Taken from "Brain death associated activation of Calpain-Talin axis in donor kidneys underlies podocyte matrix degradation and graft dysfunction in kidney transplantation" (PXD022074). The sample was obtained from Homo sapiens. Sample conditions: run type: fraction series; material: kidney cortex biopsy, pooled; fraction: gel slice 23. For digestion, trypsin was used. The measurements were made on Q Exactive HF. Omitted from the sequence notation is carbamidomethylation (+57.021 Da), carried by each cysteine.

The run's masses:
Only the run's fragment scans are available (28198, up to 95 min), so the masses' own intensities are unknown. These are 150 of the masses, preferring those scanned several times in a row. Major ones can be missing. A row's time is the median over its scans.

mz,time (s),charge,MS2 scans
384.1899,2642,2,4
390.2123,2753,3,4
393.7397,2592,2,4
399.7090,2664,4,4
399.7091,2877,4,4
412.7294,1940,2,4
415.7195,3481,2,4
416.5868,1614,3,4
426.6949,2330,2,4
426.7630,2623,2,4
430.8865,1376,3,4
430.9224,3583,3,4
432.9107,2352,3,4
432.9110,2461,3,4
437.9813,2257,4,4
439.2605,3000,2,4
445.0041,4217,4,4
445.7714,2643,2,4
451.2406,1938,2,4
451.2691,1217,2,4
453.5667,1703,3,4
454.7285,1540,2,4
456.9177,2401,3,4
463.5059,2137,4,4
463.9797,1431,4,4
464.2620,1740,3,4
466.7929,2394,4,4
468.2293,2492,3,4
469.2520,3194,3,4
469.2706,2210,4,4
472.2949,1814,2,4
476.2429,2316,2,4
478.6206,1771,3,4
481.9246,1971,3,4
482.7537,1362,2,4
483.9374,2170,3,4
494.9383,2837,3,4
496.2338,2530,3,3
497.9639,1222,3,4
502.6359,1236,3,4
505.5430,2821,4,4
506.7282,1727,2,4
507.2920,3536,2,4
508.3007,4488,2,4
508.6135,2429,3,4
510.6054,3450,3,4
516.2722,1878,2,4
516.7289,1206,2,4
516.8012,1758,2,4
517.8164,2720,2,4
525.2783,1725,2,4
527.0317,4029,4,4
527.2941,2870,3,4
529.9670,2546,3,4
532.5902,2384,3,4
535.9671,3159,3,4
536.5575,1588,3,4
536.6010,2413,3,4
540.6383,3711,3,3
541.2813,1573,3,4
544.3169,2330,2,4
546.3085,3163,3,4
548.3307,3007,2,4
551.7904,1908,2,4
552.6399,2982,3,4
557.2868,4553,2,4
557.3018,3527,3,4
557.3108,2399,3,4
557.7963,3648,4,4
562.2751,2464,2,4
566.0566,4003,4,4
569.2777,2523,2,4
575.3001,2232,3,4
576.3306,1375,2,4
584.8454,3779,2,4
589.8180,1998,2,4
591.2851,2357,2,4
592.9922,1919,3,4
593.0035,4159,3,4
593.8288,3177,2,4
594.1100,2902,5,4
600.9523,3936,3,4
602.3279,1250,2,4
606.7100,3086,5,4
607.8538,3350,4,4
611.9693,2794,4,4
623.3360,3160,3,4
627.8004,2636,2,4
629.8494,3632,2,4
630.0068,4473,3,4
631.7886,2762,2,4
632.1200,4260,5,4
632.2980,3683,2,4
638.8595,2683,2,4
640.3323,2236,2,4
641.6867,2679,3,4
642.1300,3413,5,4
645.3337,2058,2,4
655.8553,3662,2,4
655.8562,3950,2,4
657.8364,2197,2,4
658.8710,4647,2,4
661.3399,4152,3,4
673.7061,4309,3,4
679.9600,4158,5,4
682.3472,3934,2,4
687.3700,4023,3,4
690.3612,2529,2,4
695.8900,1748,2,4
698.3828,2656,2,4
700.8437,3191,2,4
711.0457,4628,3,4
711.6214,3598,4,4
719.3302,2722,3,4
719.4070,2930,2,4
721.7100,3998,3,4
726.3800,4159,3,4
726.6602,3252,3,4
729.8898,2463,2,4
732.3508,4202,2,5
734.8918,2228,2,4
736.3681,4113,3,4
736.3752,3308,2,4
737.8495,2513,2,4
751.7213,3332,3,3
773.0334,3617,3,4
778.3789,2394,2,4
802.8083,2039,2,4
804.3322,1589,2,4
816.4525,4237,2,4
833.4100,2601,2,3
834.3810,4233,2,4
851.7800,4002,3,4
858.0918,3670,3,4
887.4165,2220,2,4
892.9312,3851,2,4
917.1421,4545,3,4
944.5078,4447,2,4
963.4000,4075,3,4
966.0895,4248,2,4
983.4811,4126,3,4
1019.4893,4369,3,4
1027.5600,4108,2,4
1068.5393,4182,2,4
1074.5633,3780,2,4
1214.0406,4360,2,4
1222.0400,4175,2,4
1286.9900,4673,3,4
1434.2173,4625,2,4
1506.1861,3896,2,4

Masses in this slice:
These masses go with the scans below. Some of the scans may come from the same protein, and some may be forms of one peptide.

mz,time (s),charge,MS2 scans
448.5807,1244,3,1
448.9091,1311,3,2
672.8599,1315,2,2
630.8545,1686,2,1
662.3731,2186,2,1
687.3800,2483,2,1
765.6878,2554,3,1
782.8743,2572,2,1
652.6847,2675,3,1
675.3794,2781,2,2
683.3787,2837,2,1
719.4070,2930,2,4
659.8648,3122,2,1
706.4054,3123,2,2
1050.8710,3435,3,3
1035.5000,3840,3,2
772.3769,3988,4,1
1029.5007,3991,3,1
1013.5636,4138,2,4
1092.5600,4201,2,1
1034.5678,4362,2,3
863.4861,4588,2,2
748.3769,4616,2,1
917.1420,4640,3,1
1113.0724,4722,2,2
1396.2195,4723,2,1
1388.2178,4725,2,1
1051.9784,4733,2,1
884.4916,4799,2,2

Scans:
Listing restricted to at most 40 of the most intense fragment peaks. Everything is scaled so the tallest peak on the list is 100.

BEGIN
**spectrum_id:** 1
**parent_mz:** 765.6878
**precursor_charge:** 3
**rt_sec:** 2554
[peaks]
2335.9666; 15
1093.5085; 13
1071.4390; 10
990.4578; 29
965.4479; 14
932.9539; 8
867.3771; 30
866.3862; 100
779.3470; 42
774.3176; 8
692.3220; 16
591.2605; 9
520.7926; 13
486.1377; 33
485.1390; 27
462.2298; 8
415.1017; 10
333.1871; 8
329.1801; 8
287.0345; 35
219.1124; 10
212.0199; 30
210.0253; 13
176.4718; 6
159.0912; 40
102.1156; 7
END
Ions assigned:
* 333.19 = y3 +ASR
* 462.23 = y4 +E
* 692.32 = y6 +TE
* 779.35 = y7 +S
* 866.39 = y8 +S
* 965.45 = y9 +V
* 1093.51 = y11 +GA
* 932.95 = y19 2+
* 990.46 = y20 2+ +D
* 1071.44 = b10-H2O
* 329.18 = int(SLGA)
* 159.09 = imm(W)
Interpretation: WEDGSRDGVSLGAVSSTEEASR, 90%

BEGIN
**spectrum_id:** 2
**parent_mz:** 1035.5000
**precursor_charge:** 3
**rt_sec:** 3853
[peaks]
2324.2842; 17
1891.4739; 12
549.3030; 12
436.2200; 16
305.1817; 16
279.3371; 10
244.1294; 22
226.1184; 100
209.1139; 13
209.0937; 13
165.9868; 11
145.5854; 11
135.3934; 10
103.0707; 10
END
Ions assigned:
* 305.18 = y3 +TGK
* 436.22 = y4 +M
* 549.30 = y5 +L
* 244.13 = b3 +GSV
* 226.12 = b3-H2O
Interpretation: GSVLPNSDKKADCTITM(+15.99)ADSDFLALMTGK with an M+2 precursor, 50%

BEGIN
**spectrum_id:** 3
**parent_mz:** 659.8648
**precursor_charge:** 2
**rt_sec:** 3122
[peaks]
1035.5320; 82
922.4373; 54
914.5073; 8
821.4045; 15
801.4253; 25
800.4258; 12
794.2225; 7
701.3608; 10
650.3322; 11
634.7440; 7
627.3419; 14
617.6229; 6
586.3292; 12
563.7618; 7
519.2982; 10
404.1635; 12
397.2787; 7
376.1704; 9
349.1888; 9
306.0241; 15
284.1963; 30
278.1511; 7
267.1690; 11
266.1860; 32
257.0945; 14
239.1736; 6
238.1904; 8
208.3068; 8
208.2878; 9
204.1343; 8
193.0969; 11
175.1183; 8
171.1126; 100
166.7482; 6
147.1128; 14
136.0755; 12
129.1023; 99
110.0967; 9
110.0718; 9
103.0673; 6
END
Ions assigned:
* 147.11 = y1 +K
* 278.15 = y2 +M
* 349.19 = y3 +A
* 519.30 = y5 +GL
* 650.33 = y6 +M
* 821.40 = y8 +GN
* 922.44 = y9 +T
* 1035.53 = y10 +I
* 284.20 = b2 +(+42.01)-LK
* 397.28 = b3 +I
* 800.43 = b7
* 129.10 = y1-H2O
* 266.19 = b2-H2O
* 267.17 = b2-NH3
Interpretation: (+42.01)-LKITGNMGLAMK, 80% or LK(+42.01)ITGNMGLAMK, 5%
Positional isomers that this scan does not fully resolve.

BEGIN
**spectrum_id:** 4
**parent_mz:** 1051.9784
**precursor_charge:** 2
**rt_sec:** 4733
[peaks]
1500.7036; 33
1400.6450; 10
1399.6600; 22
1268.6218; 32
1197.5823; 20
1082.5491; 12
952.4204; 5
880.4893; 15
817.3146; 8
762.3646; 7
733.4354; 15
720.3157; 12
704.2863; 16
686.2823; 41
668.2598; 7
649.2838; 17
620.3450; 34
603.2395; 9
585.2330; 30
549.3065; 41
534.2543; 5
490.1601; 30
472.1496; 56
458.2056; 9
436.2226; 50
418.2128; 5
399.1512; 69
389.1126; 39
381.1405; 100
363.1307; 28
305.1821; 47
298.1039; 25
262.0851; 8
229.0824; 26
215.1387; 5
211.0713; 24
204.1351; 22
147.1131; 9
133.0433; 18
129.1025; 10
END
Ions assigned:
* 147.11 = y1 +K
* 204.14 = y2 +G
* 305.18 = y3 +T
* 436.22 = y4 +M
* 549.31 = y5 +L
* 620.35 = y6 +A
* 733.44 = y7 +L
* 880.49 = y8 +F
* 1082.55 = y10 +SD
* 1197.58 = y11 +D
* 1268.62 = y12 +A
* 1399.66 = y13 +M
* 1500.70 = y14 +T
* 229.08 = b2 +(+42.01)-AD
* 389.11 = b3 +C
* 490.16 = b4 +T
* 603.24 = b5 +I
* 704.29 = b6 +T
* 129.10 = y1-H2O
* 418.21 = y4-H2O
* 211.07 = b2-H2O
* 472.15 = b4-H2O
* 585.23 = b5-H2O
* 686.28 = b6-H2O
* 817.31 = b7-H2O
* 215.14 = int(TI)
* 262.09 = int(CT)
* 133.04 = imm(C(cam))
Interpretation: (+42.01)-ADCTITMADSDFLALMTGK, 90%

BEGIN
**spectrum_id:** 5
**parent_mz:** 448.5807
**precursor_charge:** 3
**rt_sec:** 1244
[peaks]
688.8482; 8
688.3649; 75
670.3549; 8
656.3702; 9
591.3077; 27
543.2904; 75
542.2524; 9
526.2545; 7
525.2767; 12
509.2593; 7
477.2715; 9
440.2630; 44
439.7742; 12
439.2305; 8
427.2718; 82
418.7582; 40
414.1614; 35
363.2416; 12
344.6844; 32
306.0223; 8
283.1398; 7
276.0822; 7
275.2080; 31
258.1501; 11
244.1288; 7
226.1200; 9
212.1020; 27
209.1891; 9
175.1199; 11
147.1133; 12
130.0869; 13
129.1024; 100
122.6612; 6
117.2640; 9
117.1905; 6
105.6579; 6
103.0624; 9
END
Ions assigned:
* 147.11 = y1 +K
* 275.21 = y2 +K
* 477.27 = y4 +SD
* 591.31 = y5 +N
* 688.36 = y6 +P
* 344.68 = y6 2+
* 543.29 = b6
* 656.37 = b7 +L
* 129.10 = y1-H2O
* 130.09 = y1-NH3
* 670.35 = y6-H2O
* 283.14 = b3-NH3
* 525.28 = b6-H2O
* 526.25 = b6-NH3
* 226.12 = int(GSV-H2O)
* 244.13 = int(GSV)
* 414.16 = int(PNSD)
Interpretation: NGKGSVLPNSDKK, 99%

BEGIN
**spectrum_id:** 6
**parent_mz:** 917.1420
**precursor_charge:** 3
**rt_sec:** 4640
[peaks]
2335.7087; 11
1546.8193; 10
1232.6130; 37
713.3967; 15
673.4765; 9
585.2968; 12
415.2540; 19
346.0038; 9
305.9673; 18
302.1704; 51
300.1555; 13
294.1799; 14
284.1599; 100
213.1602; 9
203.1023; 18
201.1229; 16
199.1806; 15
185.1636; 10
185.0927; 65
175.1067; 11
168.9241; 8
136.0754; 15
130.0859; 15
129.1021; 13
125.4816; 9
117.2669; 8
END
Ions assigned:
* 294.18 = y2 +FK
* 585.30 = y4 +QY
* 713.40 = y5 +K
* 203.10 = b2 +TT
* 302.17 = b3 +V
* 415.25 = b4 +L
* 129.10 = y1-H2O
* 130.09 = y1-NH3
* 185.09 = b2-H2O
* 284.16 = b3-H2O
* 175.11 = a2
* 185.16 = int(VL-CO)
* 201.12 = int(TV)
* 213.16 = int(VL)
* 300.16 = int(LAD)
* 136.08 = imm(Y)
Interpretation: TTVLLADINDFNTVNEIYKQYFK, 90%

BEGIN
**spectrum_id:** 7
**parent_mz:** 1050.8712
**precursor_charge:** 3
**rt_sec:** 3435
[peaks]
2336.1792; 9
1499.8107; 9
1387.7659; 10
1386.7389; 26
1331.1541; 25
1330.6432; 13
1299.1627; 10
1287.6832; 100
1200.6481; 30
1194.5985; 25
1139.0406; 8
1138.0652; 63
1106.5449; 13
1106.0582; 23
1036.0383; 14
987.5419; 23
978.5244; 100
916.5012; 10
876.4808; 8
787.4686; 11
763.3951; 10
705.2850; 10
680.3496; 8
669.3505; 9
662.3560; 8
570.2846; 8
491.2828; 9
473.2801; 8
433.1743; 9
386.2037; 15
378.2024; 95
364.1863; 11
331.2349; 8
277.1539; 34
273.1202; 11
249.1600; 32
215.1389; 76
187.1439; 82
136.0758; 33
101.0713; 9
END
Ions assigned:
* 331.23 = y3 +ALK
* 787.47 = y7
* 916.50 = y8 +E
* 987.54 = y9 +A
* 1200.65 = y12 +GGV
* 1287.68 = y13 +S
* 1386.74 = y14 +V
* 978.52 = y20 2+
* 1036.04 = y21 2+ +D
* 1138.07 = y23 2+ +GM(+15.99)
* 1194.60 = y24 2+ +I
* 1330.64 = y27 2+ +SGQ
* 215.14 = b2 +TI
* 378.20 = b3 +Y
* 491.28 = b4 +I
* 763.40 = b7 +SGQ
* 876.48 = b8 +I
* 1106.06 = y23-CH4SO 2+
* 473.28 = b4-H2O
* 187.14 = a2
* 249.16 = int(IY-CO)
* 273.12 = int(SGQ)
* 277.15 = int(IY)
* 364.19 = int(YIS)
* 386.20 = int(ISGQ)
* 433.17 = int(IGM(+15.99)D)
* 570.28 = int(PSSGQL)
* 101.07 = imm(Q)
* 136.08 = imm(Y)
* 1331.15 = y27 2+ iso1
Interpretation: TIYISGQIGM(+15.99)DPSSGQLVSGGVAEEAKQALK, 90%

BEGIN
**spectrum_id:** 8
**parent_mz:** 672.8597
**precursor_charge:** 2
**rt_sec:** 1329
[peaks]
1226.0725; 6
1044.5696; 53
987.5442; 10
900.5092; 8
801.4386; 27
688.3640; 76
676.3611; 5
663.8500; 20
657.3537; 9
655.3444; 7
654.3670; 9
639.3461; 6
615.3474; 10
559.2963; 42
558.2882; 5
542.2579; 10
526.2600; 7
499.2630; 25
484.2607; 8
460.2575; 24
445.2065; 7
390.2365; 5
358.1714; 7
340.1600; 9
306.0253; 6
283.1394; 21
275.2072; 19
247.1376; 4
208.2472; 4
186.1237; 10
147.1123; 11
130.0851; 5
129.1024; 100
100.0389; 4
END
Relative to scan 5, this peptide measures about 0.98 Da heavier. Recurring here: scan 5's y1, y2 and y6. Shifted by that mass: that scan's b7 to 657.35.
Ions assigned:
* 147.11 = y1 +K
* 275.21 = y2 +K
* 390.24 = y3 +D
* 688.36 = y6 +PNS
* 801.44 = y7 +L
* 900.51 = y8 +V
* 987.54 = y9 +S
* 1044.57 = y10 +G
* 615.35 = y12 2+ +GK
* 358.17 = b4
* 445.21 = b5 +S
* 657.35 = b7 +VL
* 129.10 = y1-H2O
* 130.09 = y1-NH3
* 283.14 = b3-H2O
* 340.16 = b4-H2O
* 526.26 = b6-H2O
* 639.35 = b7-H2O
* 663.85 = precursor-H2O 2+
* 186.12 = int(GK)
* 542.26 = int(PNSDK)
Interpretation: N(+0.98)GKGSVLPNSDKK, 99%

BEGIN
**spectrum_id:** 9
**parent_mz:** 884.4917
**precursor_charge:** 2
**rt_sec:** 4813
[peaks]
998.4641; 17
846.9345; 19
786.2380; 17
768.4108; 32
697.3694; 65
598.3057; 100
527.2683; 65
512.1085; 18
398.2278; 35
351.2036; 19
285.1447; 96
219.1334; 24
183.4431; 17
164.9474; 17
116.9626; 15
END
Ions assigned:
* 219.13 = y2 +SL
* 285.14 = b2 +(+42.01)-IE
* 398.23 = b3 +I
* 527.27 = b4 +E
* 598.31 = b5 +A
* 697.37 = b6 +V
* 768.41 = b7 +A
Interpretation: (+42.01)-IEIEAVAIQGPLTTASL, 40%

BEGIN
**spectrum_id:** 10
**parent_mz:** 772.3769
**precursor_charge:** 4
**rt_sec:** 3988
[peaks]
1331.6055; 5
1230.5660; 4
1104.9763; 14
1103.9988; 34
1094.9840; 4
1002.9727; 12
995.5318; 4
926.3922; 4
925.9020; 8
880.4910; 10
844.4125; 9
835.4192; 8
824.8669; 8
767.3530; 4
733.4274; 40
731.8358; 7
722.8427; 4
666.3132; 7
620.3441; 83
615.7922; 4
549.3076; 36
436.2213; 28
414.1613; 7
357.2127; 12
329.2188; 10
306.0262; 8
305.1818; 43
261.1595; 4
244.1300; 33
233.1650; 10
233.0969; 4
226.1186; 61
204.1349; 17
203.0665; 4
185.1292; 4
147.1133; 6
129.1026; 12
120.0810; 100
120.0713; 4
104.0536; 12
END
Compared with scan 4, this peptide measures about 983.54 Da heavier. Recurring here: scan 4's y1, y2, y3, y4, y5, y6, y7 and y8.
Ions assigned:
* 147.11 = y1 +K
* 204.13 = y2 +G
* 305.18 = y3 +T
* 436.22 = y4 +M
* 549.31 = y5 +L
* 620.34 = y6 +A
* 733.43 = y7 +L
* 880.49 = y8 +F
* 995.53 = y9 +D
* 244.13 = b3 +GSV
* 357.21 = b4 +L
* 844.41 = b16 2+
* 1002.97 = b19 2+ +MAD
* 1104.00 = b21 2+ +SD
* 129.10 = y1-H2O
* 226.12 = b3-H2O
* 835.42 = b16-H2O 2+
* 1094.98 = b21-H2O 2+
* 329.22 = a4
* 185.13 = int(LA)
* 203.07 = int(SD)
* 233.10 = int(TM)
* 233.17 = int(FL-CO)
* 261.16 = int(FL)
* 414.16 = int(PNSD)
* 104.05 = imm(M)
* 120.08 = imm(F)
Interpretation: GSVLPNSDKKADCTITMADSDFLALMTGK, 90%

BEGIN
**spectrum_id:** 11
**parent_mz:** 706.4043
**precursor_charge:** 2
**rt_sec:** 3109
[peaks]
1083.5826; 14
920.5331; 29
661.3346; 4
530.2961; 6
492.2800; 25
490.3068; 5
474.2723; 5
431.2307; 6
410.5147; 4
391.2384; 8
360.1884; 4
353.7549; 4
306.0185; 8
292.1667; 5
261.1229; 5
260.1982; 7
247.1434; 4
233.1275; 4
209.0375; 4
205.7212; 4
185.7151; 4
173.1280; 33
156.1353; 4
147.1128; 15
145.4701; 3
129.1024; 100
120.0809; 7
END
Ions assigned:
* 147.11 = y1 +K
* 260.20 = y2 +L
* 391.24 = y3 +M
* 490.31 = y4 +V
* 920.53 = y8
* 1083.58 = y9 +Y
* 492.28 = b4
* 129.10 = y1-H2O
* 474.27 = b4-H2O
* 173.13 = a2
* 233.13 = int(YP-CO)
* 261.12 = int(YP)
* 292.17 = int(KY)
* 431.23 = int(PYVA)
* 530.30 = int(PYVAV)
* 661.33 = int(PYVAVM)
Interpretation: SLKYPYVAVMLK, 99%

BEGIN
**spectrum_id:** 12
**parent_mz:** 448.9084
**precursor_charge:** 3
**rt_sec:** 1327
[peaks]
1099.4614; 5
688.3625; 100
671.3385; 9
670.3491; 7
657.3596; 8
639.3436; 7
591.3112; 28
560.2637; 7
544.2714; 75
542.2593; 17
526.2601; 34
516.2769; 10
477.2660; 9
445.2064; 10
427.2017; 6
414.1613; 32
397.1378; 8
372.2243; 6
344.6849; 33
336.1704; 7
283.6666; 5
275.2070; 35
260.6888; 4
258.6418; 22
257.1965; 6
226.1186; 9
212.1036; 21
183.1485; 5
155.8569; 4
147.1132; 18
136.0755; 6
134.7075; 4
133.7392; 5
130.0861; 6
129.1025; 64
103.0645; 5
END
Same neutral mass as scan 8, at another charge and at about the same time. Shared peaks include scan 8's b5, b7, y1, y2 and y6.
Ions assigned:
* 147.11 = y1 +K
* 275.21 = y2 +K
* 477.27 = y4 +SD
* 591.31 = y5 +N
* 688.36 = y6 +P
* 344.68 = y6 2+
* 445.21 = b5
* 544.27 = b6 +V
* 657.36 = b7 +L
* 129.10 = y1-H2O
* 130.09 = y1-NH3
* 257.20 = y2-H2O
* 372.22 = y3-H2O
* 670.35 = y6-H2O
* 671.34 = y6-NH3
* 336.17 = y6-NH3 2+
* 526.26 = b6-H2O
* 639.34 = b7-H2O
* 516.28 = a6
* 212.10 = int(PN)
* 414.16 = int(PNSD)
* 542.26 = int(PNSDK)
Interpretation: N(+0.98)GKGSVLPNSDKK, 98%

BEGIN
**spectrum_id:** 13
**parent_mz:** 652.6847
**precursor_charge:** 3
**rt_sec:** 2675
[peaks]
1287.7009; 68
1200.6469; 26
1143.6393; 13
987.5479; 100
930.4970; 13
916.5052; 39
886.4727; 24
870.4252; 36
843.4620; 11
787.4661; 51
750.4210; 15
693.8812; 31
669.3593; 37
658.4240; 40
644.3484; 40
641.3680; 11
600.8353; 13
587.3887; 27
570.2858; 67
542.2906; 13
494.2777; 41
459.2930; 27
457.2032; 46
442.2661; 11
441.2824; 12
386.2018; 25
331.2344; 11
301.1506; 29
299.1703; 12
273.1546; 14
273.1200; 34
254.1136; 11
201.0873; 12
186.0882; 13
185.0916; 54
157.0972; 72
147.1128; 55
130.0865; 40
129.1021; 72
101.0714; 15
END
Against scan 7, the neutral mass is about 1194.56 Da lighter. Shared peaks include scan 7's y3, y7, y8, y9, y12 and y13.
Ions assigned:
* 147.11 = y1 +K
* 331.23 = y3 +AL
* 459.29 = y4 +Q
* 587.39 = y5 +K
* 658.42 = y6 +A
* 787.47 = y7 +E
* 916.51 = y8 +E
* 987.55 = y9 +A
* 494.28 = y9 2+
* 1143.64 = y11 +GV
* 1200.65 = y12 +G
* 600.84 = y12 2+
* 1287.70 = y13 +S
* 644.35 = y13 2+
* 693.88 = y14 2+ +V
* 750.42 = y15 2+ +L
* 886.47 = y18 2+ +SGQ
* 185.09 = b2 +PS
* 457.20 = b5 +SGQ
* 570.29 = b6 +L
* 669.36 = b7 +V
* 870.43 = b10 +SGG
* 129.10 = y1-H2O
* 130.09 = y1-NH3
* 441.28 = y4-H2O
* 442.27 = y4-NH3
* 254.11 = b3-H2O
* 157.10 = a2
* 542.29 = a6
* 186.09 = int(GQ)
* 201.09 = int(AE)
* 273.12 = int(SGQ)
* 299.17 = int(GQL)
* 301.15 = int(VSGG)
* 386.20 = int(SGQL)
* 101.07 = imm(Q)
Interpretation: PSSGQLVSGGVAEEAKQALK, 99%

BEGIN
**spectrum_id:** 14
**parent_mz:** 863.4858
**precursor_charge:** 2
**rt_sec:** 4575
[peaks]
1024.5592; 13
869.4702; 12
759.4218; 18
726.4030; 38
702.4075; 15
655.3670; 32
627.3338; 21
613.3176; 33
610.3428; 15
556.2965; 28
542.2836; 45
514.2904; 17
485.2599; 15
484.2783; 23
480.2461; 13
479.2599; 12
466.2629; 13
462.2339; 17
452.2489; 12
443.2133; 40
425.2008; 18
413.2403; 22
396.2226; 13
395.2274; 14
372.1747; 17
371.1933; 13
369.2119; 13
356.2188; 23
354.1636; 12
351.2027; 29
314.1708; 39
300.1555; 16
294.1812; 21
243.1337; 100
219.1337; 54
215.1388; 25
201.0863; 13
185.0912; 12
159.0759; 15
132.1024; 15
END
Ions assigned:
* 132.10 = y1 +L
* 219.13 = y2 +S
* 702.41 = y7
* 759.42 = y8 +G
* 243.13 = b2 +IE
* 356.22 = b3 +I
* 485.26 = b4 +E
* 556.30 = b5 +A
* 655.37 = b6 +V
* 726.40 = b7 +A
* 1024.56 = b10 +IQG
* 869.47 = y9-H2O
* 215.14 = a2
* 159.08 = int(AS)
* 201.09 = int(EA)
* 300.16 = int(EAV)
* 314.17 = int(IEA)
* 354.16 = int(EIE-H2O)
* 369.21 = int(GPLT)
* 371.19 = int(EAVA)
* 372.17 = int(EIE)
* 396.22 = int(IQGP)
* 413.24 = int(IEAV)
* 443.21 = int(EIEA)
* 484.28 = int(PLTTA)
Interpretation: IEIEAVAIQGPLTTASL, 99%

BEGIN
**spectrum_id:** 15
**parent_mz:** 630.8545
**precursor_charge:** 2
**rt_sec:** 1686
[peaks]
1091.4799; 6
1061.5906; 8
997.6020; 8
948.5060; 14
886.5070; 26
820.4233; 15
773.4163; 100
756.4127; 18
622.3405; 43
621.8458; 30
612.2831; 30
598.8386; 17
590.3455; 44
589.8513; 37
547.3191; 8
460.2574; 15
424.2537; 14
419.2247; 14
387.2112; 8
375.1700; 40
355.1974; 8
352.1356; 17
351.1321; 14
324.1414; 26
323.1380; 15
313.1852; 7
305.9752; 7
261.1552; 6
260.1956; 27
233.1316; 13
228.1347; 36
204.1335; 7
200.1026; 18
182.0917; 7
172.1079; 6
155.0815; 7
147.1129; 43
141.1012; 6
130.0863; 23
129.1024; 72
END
Ions assigned:
* 147.11 = y1 +K
* 260.20 = y2 +L
* 820.42 = y7
* 948.51 = y8 +K
* 1061.59 = y9 +L
* 200.10 = b2 +QA
* 313.19 = b3 +L
* 129.10 = y1-H2O
* 130.09 = y1-NH3
* 997.60 = y9-CH4SO
* 182.09 = b2-H2O
* 424.25 = b4-NH3
* 172.11 = a2
* 621.85 = precursor-H2O 2+
* 622.34 = precursor-NH3 2+
Interpretation: QALKNM(+15.99)GEILK, 99%

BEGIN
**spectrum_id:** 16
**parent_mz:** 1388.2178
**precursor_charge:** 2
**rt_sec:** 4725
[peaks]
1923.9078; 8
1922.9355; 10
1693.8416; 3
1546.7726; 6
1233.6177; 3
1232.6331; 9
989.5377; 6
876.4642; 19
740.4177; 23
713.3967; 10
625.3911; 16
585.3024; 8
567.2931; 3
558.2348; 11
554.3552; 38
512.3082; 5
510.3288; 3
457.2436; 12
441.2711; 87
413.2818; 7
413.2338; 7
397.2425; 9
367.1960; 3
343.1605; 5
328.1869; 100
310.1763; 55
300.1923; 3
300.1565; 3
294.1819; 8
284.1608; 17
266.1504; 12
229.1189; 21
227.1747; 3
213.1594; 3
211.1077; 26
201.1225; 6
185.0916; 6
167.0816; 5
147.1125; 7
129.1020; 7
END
Against scan 6, this peptide measures about 26.02 Da heavier. The peaks in common include that scan's y2, y4 and y5. Moved by the same mass: that scan's b2 to 229.12, b3 to 328.19, b4 to 441.27.
Ions assigned:
* 147.11 = y1 +K
* 294.18 = y2 +F
* 457.24 = y3 +Y
* 585.30 = y4 +Q
* 713.40 = y5 +K
* 876.46 = y6 +Y
* 989.54 = y7 +I
* 1232.63 = y9 +NE
* 1546.77 = y12 +NTV
* 1693.84 = y13 +F
* 1922.94 = y15 +ND
* 229.12 = b2 +(+26.02)-TT
* 328.19 = b3 +V
* 441.27 = b4 +L
* 554.36 = b5 +L
* 625.39 = b6 +A
* 740.42 = b7 +D
* 129.10 = y1-H2O
* 567.29 = y4-H2O
* 211.11 = b2-H2O
* 310.18 = b3-H2O
* 201.12 = a2
* 300.19 = a3
* 213.16 = int(VL)
* 227.17 = int(LL)
* 300.16 = int(LAD)
* 343.16 = int(DIN)
Interpretation: (+26.02)-TTVLLADINDFNTVNEIYKQYFK, 90%

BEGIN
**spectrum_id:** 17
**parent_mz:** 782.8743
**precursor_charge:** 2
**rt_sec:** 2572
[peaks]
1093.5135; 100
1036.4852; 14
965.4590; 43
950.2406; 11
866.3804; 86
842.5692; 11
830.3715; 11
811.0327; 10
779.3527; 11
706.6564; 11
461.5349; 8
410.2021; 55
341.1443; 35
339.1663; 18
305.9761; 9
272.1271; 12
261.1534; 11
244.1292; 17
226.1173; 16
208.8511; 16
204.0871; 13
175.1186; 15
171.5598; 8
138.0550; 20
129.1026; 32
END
Against scan 1, the neutral mass is about 730.31 Da lighter. Recurring here: that scan's y7, y8, y9 and y11.
Ions assigned:
* 175.12 = y1 +R
* 779.35 = y7
* 866.38 = y8 +S
* 965.46 = y9 +V
* 1036.49 = y10 +A
* 1093.51 = y11 +G
* 272.13 = b3 +DGV
* 341.14 = b4-H2O
* 244.13 = a3
Interpretation: DGVSLGAVSSTEEASR, 90%

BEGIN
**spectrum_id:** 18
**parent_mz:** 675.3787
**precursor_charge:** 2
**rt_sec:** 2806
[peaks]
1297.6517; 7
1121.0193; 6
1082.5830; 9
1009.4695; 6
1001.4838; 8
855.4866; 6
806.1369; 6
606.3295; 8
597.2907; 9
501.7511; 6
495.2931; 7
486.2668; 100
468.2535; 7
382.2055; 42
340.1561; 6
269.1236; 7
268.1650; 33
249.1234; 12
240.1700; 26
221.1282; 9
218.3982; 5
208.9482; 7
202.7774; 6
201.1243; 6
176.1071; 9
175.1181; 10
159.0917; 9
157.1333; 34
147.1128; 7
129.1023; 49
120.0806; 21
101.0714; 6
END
Ions assigned:
* 147.11 = y1 +K
* 486.27 = y5
* 1082.58 = y10
* 268.17 = b2 +(+26.02)-LQ
* 382.21 = b3 +N
* 495.29 = b4 +L
* 129.10 = y1-H2O
* 201.12 = y2-NH3
* 597.29 = y6-NH3
* 606.33 = b5-NH3
* 240.17 = a2
* 269.12 = int(PGN)
* 101.07 = imm(Q)
Interpretation: (+26.02)-LQNLQLQPGNAK, 40%

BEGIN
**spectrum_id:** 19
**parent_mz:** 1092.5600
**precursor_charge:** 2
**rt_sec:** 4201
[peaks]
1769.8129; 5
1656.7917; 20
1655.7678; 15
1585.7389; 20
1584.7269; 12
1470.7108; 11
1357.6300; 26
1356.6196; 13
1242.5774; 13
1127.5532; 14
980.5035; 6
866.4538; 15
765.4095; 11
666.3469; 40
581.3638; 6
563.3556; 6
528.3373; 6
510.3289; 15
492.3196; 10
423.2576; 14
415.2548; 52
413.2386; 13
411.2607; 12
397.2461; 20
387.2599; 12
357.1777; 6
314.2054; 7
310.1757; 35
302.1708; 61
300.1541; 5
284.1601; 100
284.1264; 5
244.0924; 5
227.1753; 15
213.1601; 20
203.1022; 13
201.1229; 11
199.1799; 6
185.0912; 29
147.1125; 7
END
Against scan 6, the neutral mass is about 565.30 Da lighter. The peaks in common include that scan's b2, b3 and b4.
Ions assigned:
* 147.11 = y1 +K
* 310.18 = y2 +Y
* 423.26 = y3 +I
* 666.35 = y5 +NE
* 765.41 = y6 +V
* 866.45 = y7 +T
* 980.50 = y8 +N
* 1357.63 = y11 +N(+0.98)DF
* 1470.71 = y12 +I
* 1585.74 = y13 +D
* 1656.79 = y14 +A
* 203.10 = b2 +TT
* 302.17 = b3 +V
* 415.25 = b4 +L
* 528.34 = b5 +L
* 185.09 = b2-H2O
* 284.16 = b3-H2O
* 397.25 = b4-H2O
* 510.33 = b5-H2O
* 581.36 = b6-H2O
* 387.26 = a4
* 199.18 = int(LL-CO)
* 201.12 = int(TV)
* 213.16 = int(VL)
* 227.18 = int(LL)
* 244.09 = int(NE)
* 300.15 = int(LAD)
* 314.21 = int(TVL)
* 357.18 = int(NEI)
* 413.24 = int(LLAD)
Interpretation: TTVLLADIN(+0.98)DFNTVNEIYK, 98%

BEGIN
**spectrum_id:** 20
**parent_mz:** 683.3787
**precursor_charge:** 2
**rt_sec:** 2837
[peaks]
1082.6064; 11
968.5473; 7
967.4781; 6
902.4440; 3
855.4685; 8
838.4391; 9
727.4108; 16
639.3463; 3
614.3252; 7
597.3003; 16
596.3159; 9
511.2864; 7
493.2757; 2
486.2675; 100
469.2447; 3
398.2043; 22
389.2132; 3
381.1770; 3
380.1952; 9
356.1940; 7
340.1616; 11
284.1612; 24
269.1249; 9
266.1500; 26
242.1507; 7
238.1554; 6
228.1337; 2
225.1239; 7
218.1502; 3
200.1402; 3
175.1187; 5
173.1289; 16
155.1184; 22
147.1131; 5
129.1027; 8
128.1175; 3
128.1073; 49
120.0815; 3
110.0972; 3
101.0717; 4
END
Ions assigned:
* 147.11 = y1 +K
* 218.15 = y2 +A
* 389.21 = y4 +GN
* 486.27 = y5 +P
* 614.33 = y6 +Q
* 727.41 = y7 +L
* 855.47 = y8 +Q
* 968.55 = y9 +L
* 284.16 = b2 +(+42.01)-LQ
* 398.20 = b3 +N
* 511.29 = b4 +L
* 639.35 = b5 +Q
* 129.10 = y1-H2O
* 200.14 = y2-H2O
* 469.24 = y5-NH3
* 597.30 = y6-NH3
* 838.44 = y8-NH3
* 266.15 = b2-H2O
* 380.20 = b3-H2O
* 381.18 = b3-NH3
* 493.28 = b4-H2O
* 128.11 = a1
* 228.13 = int(NL)
* 242.15 = int(LQ)
* 269.12 = int(PGN)
* 340.16 = int(PGNA)
* 356.19 = int(QNL)
* 101.07 = imm(Q)
Interpretation: (+42.01)-LQNLQLQPGNAK, 85%

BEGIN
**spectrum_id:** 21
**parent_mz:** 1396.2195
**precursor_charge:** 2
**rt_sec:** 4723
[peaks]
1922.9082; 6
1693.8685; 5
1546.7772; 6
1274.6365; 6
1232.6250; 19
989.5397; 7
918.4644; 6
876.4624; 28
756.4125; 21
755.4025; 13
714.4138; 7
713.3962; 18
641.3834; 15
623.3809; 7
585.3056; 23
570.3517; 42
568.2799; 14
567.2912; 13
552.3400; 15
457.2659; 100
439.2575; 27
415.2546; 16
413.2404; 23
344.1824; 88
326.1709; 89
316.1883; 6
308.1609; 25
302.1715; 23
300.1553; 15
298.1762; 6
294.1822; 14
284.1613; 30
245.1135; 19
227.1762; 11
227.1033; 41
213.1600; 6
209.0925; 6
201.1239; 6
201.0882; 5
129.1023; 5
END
Compared with scan 6, the neutral mass is about 42.02 Da heavier. Shared peaks include scan 6's y2, y4 and y5. Shifted by that mass: that scan's b3 to 344.18, b4 to 457.27.
Ions assigned:
* 294.18 = y2 +FK
* 585.31 = y4 +QY
* 713.40 = y5 +K
* 876.46 = y6 +Y
* 989.54 = y7 +I
* 1232.63 = y9 +NE
* 1546.78 = y12 +NTV
* 1693.87 = y13 +F
* 1922.91 = y15 +ND
* 245.11 = b2 +(+42.01)-TT
* 344.18 = b3 +V
* 457.27 = b4 +L
* 570.35 = b5 +L
* 641.38 = b6 +A
* 756.41 = b7 +D
* 129.10 = y1-H2O
* 567.29 = y4-H2O
* 568.28 = y4-NH3
* 227.10 = b2-H2O
* 326.17 = b3-H2O
* 439.26 = b4-H2O
* 552.34 = b5-H2O
* 623.38 = b6-H2O
* 316.19 = a3
* 201.12 = int(TV)
* 213.16 = int(VL)
* 227.18 = int(LL)
* 300.16 = int(LAD)
* 413.24 = int(LLAD)
Interpretation: (+42.01)-TTVLLADINDFNTVNEIYKQYFK, 90%

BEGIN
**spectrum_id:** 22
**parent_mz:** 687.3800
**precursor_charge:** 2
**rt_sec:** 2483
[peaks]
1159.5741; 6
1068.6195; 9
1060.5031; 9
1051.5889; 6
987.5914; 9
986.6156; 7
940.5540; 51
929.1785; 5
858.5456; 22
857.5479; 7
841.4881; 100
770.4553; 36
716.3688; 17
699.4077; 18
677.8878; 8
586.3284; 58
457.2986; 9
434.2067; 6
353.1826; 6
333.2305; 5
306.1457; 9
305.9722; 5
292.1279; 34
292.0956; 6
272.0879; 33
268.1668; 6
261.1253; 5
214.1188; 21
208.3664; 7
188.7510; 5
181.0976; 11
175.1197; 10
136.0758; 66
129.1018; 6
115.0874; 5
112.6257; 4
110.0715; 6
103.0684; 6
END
Ions assigned:
* 175.12 = y1 +R
* 586.33 = y5
* 699.41 = y6 +L
* 770.46 = y7 +A
* 841.49 = y8 +A
* 940.55 = y9 +V
* 1068.62 = y10 +Q
* 306.15 = b3 +AAY
* 434.21 = b4 +Q
* 1051.59 = y10-NH3
* 115.09 = a2
* 268.17 = int(PK(+42.01))
* 292.13 = int(YQ)
* 136.08 = imm(Y)
Interpretation: AAYQVAALPK(+42.01)GSR, 90%

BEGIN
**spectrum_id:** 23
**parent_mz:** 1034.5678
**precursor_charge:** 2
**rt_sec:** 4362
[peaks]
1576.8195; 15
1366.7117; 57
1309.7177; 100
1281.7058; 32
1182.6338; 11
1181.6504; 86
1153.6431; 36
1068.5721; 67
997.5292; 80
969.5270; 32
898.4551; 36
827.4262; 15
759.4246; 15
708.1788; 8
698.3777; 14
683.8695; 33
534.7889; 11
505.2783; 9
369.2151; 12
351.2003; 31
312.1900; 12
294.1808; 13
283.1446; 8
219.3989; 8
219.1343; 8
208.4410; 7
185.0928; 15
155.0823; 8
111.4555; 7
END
Ions assigned:
* 219.13 = y2 +SL
* 759.42 = y8
* 698.38 = b6
* 827.43 = b7 +E
* 898.46 = b8 +A
* 997.53 = b9 +V
* 1068.57 = b10 +A
* 534.79 = b10 2+
* 1181.65 = b11 +I
* 1309.72 = b12 +Q
* 683.87 = b13 2+ +G
* 1153.64 = y12-NH3
* 155.08 = int(GP)
* 294.18 = int(PLT-H2O)
* 312.19 = int(PLT)
* 369.22 = int(GPLT)
Interpretation: (+42.01)-GSRIEIEAVAIQGPLTTASL, 35%

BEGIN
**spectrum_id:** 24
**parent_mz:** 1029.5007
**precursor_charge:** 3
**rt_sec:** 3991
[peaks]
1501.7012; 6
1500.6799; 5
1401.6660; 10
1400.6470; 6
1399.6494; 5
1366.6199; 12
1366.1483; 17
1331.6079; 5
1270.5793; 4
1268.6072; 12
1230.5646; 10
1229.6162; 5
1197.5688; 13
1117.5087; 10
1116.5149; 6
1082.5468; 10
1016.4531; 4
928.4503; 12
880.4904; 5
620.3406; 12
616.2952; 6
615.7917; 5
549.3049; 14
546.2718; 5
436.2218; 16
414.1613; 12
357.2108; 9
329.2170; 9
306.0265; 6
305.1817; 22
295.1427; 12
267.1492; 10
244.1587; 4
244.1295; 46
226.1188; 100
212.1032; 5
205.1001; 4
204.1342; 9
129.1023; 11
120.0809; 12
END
The same neutral mass as scan 10, in a different charge state and at about the same time. Shared peaks include scan 10's b3, b4, y2, y3, y4, y5, y6 and y8.
Ions assigned:
* 204.13 = y2 +GK
* 305.18 = y3 +T
* 436.22 = y4 +M
* 549.30 = y5 +L
* 620.34 = y6 +A
* 880.49 = y8 +FL
* 1082.55 = y10 +SD
* 1197.57 = y11 +D
* 1268.61 = y12 +A
* 1399.65 = y13 +M
* 1500.68 = y14 +T
* 244.13 = b3 +GSV
* 357.21 = b4 +L
* 129.10 = y1-H2O
* 226.12 = b3-H2O
* 329.22 = a4
* 212.10 = int(PN)
* 414.16 = int(PNSD)
* 120.08 = imm(F)
* 1400.65 = y13 iso1
Interpretation: GSVLPNSDKKADCTITMADSDFLALMTGK, 90%

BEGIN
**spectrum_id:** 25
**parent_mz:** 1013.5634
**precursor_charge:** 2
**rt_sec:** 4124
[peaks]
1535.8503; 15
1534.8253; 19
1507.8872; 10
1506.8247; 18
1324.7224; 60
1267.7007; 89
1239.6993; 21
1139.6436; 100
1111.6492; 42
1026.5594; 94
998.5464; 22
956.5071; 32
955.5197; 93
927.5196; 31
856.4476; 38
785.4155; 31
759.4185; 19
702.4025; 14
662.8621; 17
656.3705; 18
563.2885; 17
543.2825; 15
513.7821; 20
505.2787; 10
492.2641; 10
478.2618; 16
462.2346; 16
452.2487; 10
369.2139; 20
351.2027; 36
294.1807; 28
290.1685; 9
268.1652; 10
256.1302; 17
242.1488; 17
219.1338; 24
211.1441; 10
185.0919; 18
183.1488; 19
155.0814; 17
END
Against scan 14, the neutral mass is about 300.16 Da heavier. The peaks in common include scan 14's y2, y7 and y8. Shifted by that mass: that scan's b2 to 543.28 (b5 here), b3 to 656.37 (b6 here), b4 to 785.42 (b7 here), b5 to 856.45 (b8 here), b6 to 955.52 (b9 here).
Ions assigned:
* 219.13 = y2 +SL
* 290.17 = y3 +A
* 492.26 = y5 +TT
* 702.40 = y7 +PL
* 759.42 = y8 +G
* 543.28 = b5
* 656.37 = b6 +I
* 785.42 = b7 +E
* 856.45 = b8 +A
* 955.52 = b9 +V
* 1026.56 = b10 +A
* 513.78 = b10 2+
* 1139.64 = b11 +I
* 1267.70 = b12 +Q
* 1324.72 = b13 +G
* 662.86 = b13 2+
* 927.52 = a9
* 1111.65 = a11
* 1239.70 = a12
* 155.08 = int(GP)
* 183.15 = int(PL-CO)
* 211.14 = int(PL)
* 242.15 = int(IQ)
* 268.17 = int(GPL)
* 369.21 = int(GPLT)
Interpretation: GSRIEIEAVAIQGPLTTASL, 99%

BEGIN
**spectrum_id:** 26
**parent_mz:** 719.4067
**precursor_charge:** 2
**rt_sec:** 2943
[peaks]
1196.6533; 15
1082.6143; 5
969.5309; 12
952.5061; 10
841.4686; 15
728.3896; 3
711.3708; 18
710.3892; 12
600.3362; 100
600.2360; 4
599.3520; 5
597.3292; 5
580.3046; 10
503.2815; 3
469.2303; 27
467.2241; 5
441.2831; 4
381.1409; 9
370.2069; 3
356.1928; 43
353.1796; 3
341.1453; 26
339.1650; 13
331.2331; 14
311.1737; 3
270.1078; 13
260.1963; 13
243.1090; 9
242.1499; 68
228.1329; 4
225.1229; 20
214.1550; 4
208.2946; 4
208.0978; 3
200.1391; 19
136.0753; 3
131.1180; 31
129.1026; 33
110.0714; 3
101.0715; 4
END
Ions assigned:
* 260.20 = y2 +KL
* 331.23 = y3 +A
* 503.28 = y5 +GN(+0.98)
* 600.34 = y6 +P
* 728.39 = y7 +Q
* 841.47 = y8 +L
* 969.53 = y9 +Q
* 1082.61 = y10 +L
* 1196.65 = y11 +N
* 242.15 = b2 +LQ
* 356.19 = b3 +N
* 597.33 = b5 +LQ
* 711.37 = y7-NH3
* 952.51 = y9-NH3
* 225.12 = b2-NH3
* 339.17 = b3-NH3
* 580.30 = b5-NH3
* 214.16 = a2
* 710.39 = precursor-H2O 2+
* 200.14 = int(AK)
* 228.13 = int(NL)
* 243.11 = int(QN)
* 270.11 = int(PGN(+0.98))
* 341.15 = int(PGN(+0.98)A)
* 370.21 = int(QLQ)
* 101.07 = imm(Q)
Interpretation: LQNLQLQPGN(+0.98)AKL, 98%

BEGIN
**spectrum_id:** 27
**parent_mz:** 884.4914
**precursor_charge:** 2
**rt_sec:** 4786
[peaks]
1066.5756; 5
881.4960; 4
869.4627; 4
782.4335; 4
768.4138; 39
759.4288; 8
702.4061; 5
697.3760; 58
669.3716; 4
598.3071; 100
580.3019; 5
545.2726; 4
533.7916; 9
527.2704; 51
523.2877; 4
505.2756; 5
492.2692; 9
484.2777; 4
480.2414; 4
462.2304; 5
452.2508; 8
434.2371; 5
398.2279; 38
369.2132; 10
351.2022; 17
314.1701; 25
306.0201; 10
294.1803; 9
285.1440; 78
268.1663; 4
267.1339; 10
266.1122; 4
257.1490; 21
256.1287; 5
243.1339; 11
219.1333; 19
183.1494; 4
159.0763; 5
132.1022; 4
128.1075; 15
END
Against scan 14, this peptide measures about 42.01 Da heavier. Recurring here: scan 14's y1, y2, y7 and y8. Moved by the same mass: that scan's b2 to 285.14, b3 to 398.23, b4 to 527.27, b5 to 598.31, b6 to 697.38.
Ions assigned:
* 132.10 = y1 +L
* 219.13 = y2 +S
* 492.27 = y5 +TTA
* 702.41 = y7 +PL
* 759.43 = y8 +G
* 285.14 = b2 +(+42.01)-IE
* 398.23 = b3 +I
* 527.27 = b4 +E
* 598.31 = b5 +A
* 697.38 = b6 +V
* 768.41 = b7 +A
* 881.50 = b8 +I
* 1066.58 = b10 +QG
* 267.13 = b2-H2O
* 580.30 = b5-H2O
* 128.11 = a1
* 257.15 = a2
* 159.08 = int(AS)
* 243.13 = int(EI)
* 268.17 = int(GPL)
* 314.17 = int(IEA)
* 369.21 = int(GPLT)
* 484.28 = int(PLTTA)
Interpretation: (+42.01)-IEIEAVAIQGPLTTASL, 90%

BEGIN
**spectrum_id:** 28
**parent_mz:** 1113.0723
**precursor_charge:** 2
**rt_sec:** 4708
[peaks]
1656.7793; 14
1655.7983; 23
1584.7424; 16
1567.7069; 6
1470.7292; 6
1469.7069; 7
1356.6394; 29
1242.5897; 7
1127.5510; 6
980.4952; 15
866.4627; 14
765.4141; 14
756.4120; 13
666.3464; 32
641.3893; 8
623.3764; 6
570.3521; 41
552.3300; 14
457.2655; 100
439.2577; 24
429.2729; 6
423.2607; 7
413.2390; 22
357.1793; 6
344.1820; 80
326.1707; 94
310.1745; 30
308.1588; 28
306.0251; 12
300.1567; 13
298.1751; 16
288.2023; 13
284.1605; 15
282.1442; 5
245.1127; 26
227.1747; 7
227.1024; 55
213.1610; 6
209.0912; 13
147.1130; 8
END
Relative to scan 21, the neutral mass is about 566.29 Da lighter. The peaks in common include scan 21's b2, b3, b4, b5, b6 and b7. Shifted by that mass: that scan's y6 to 310.17 (y2 here), y9 to 666.35 (y5 here), y12 to 980.50 (y8 here), y15 to 1356.64 (y11 here).
Ions assigned:
* 147.11 = y1 +K
* 310.17 = y2 +Y
* 423.26 = y3 +I
* 666.35 = y5 +NE
* 765.41 = y6 +V
* 866.46 = y7 +T
* 980.50 = y8 +N
* 1242.59 = y10 +DF
* 1356.64 = y11 +N
* 1469.71 = y12 +I
* 1584.74 = y13 +D
* 1655.80 = y14 +A
* 245.11 = b2 +(+42.01)-TT
* 344.18 = b3 +V
* 457.27 = b4 +L
* 570.35 = b5 +L
* 641.39 = b6 +A
* 756.41 = b7 +D
* 1567.71 = y13-NH3
* 227.10 = b2-H2O
* 326.17 = b3-H2O
* 439.26 = b4-H2O
* 552.33 = b5-H2O
* 623.38 = b6-H2O
* 429.27 = a4
* 213.16 = int(VL)
* 227.17 = int(LL)
* 300.16 = int(LAD)
* 357.18 = int(NEI)
* 413.24 = int(LLAD)
Interpretation: (+42.01)-TTVLLADINDFNTVNEIYK, 85%

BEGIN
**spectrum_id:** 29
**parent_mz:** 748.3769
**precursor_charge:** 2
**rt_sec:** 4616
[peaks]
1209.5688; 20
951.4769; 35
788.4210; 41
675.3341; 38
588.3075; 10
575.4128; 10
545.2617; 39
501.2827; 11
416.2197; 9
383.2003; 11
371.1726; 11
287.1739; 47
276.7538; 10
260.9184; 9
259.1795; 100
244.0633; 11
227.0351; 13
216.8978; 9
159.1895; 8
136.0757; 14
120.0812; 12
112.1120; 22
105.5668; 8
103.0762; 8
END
Ions assigned:
* 501.28 = y4
* 588.31 = y5 +S
* 675.33 = y6 +S
* 788.42 = y7 +L
* 951.48 = y8 +Y
* 1209.57 = y10 +EE
* 287.17 = b2 +(+26.02)-FL
* 416.22 = b3 +E
* 545.26 = b4 +E
* 383.20 = y3-NH3
* 259.18 = a2
* 120.08 = imm(F)
* 136.08 = imm(Y)
Interpretation: (+26.02)-FLEEYLSSTPQR, 90%

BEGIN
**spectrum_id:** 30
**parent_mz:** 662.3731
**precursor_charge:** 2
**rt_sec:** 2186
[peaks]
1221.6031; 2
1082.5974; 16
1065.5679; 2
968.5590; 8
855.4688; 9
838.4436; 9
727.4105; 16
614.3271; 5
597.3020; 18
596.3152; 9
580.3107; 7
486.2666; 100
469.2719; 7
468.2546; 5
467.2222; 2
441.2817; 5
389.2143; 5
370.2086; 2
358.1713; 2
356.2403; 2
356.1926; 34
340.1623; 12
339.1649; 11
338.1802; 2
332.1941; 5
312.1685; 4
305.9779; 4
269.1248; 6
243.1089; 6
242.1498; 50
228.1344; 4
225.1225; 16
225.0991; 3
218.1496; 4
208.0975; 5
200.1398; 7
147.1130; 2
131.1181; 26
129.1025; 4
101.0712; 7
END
Relative to scan 20, this peptide measures about 42.01 Da lighter. Shared peaks include that scan's y1, y2, y4, y5, y6, y7, y8 and y9. Shifted by that mass: that scan's b2 to 242.15, b3 to 356.19, b4 to 469.27.
Ions assigned:
* 147.11 = y1 +K
* 218.15 = y2 +A
* 332.19 = y3 +N
* 389.21 = y4 +G
* 486.27 = y5 +P
* 614.33 = y6 +Q
* 727.41 = y7 +L
* 855.47 = y8 +Q
* 968.56 = y9 +L
* 1082.60 = y10 +N
* 242.15 = b2 +LQ
* 356.19 = b3 +N
* 469.27 = b4 +L
* 129.10 = y1-H2O
* 200.14 = y2-H2O
* 597.30 = y6-NH3
* 838.44 = y8-NH3
* 1065.57 = y10-NH3
* 225.12 = b2-NH3
* 338.18 = b3-H2O
* 339.16 = b3-NH3
* 580.31 = b5-NH3
* 441.28 = a4
* 228.13 = int(NL)
* 243.11 = int(QN)
* 269.12 = int(PGN)
* 340.16 = int(PGNA)
* 370.21 = int(QLQ)
* 101.07 = imm(Q)
Interpretation: LQNLQLQPGNAK, 99%

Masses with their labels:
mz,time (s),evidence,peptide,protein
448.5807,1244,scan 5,NGKGSVLPNSDKK,SCP2
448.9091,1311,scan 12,N(+0.98)GKGSVLPNSDKK,SCP2
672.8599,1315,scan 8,N(+0.98)GKGSVLPNSDKK,SCP2
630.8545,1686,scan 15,QALKNM(+15.99)GEILK,RIDA
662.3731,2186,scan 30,LQNLQLQPGNAK,SCP2
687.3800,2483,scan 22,AAYQVAALPK(+42.01)GSR,RIDA
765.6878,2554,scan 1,WEDGSRDGVSLGAVSSTEEASR,SMIM1
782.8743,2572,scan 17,DGVSLGAVSSTEEASR,SMIM1
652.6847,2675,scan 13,PSSGQLVSGGVAEEAKQALK,RIDA
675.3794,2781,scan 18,(+26.02)-LQNLQLQPGNAK (only a guess),"SCP2, if the peptide is right"
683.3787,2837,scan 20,(+42.01)-LQNLQLQPGNAK,SCP2
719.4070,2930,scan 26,LQNLQLQPGN(+0.98)AKL,SCP2
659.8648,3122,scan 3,(+42.01)-LKITGNMGLAMK (site uncertain),SCP2
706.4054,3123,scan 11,SLKYPYVAVMLK,COMMD6
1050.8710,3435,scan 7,TIYISGQIGM(+15.99)DPSSGQLVSGGVAEEAKQALK,RIDA
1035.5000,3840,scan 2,GSVLPNSDKKADCTITM(+15.99)ADSDFLALMTGK with an M+2 precursor (uncertain),"SCP2, if the peptide is right"
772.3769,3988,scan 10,GSVLPNSDKKADCTITMADSDFLALMTGK,SCP2
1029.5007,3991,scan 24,GSVLPNSDKKADCTITMADSDFLALMTGK,SCP2
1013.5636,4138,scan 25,GSRIEIEAVAIQGPLTTASL,RIDA
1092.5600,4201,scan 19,TTVLLADIN(+0.98)DFNTVNEIYK,RIDA
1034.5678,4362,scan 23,(+42.01)-GSRIEIEAVAIQGPLTTASL (only a guess),"RIDA, if the peptide is right"
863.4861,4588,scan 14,IEIEAVAIQGPLTTASL,RIDA
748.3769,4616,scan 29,(+26.02)-FLEEYLSSTPQR,DAD1
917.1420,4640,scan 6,TTVLLADINDFNTVNEIYKQYFK,RIDA
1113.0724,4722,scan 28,(+42.01)-TTVLLADINDFNTVNEIYK,RIDA
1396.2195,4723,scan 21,(+42.01)-TTVLLADINDFNTVNEIYKQYFK,RIDA
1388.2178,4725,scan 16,(+26.02)-TTVLLADINDFNTVNEIYKQYFK,RIDA
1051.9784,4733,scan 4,(+42.01)-ADCTITMADSDFLALMTGK,SCP2
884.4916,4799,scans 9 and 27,(+42.01)-IEIEAVAIQGPLTTASL,RIDA

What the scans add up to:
- Scans 1 and 17: 2 peptides of Small integral membrane protein 1 (SMIM1, B2RUZ4). These scans cover residues 13-34 of its 78 residues.
- Scans 3, 4, 5, 8, 10, 12, 20, 24, 26 and 30: 6 peptides of Sterol carrier protein 2 (SCP2, P22307). These scans cover residues 480-511 and 523-547 of its 547 residues. Scans 2 and 18 may belong here too.
- Scans 6, 7, 13, 14, 15, 16, 19, 21, 22, 25, 27 and 28: 8 peptides of 2-iminobutanoate/2-iminopropanoate deaminase (RIDA, P52758). These scans cover residues 30-67, 79-101 and 108-137 of its 137 residues. Scans 9 and 23 may belong here too.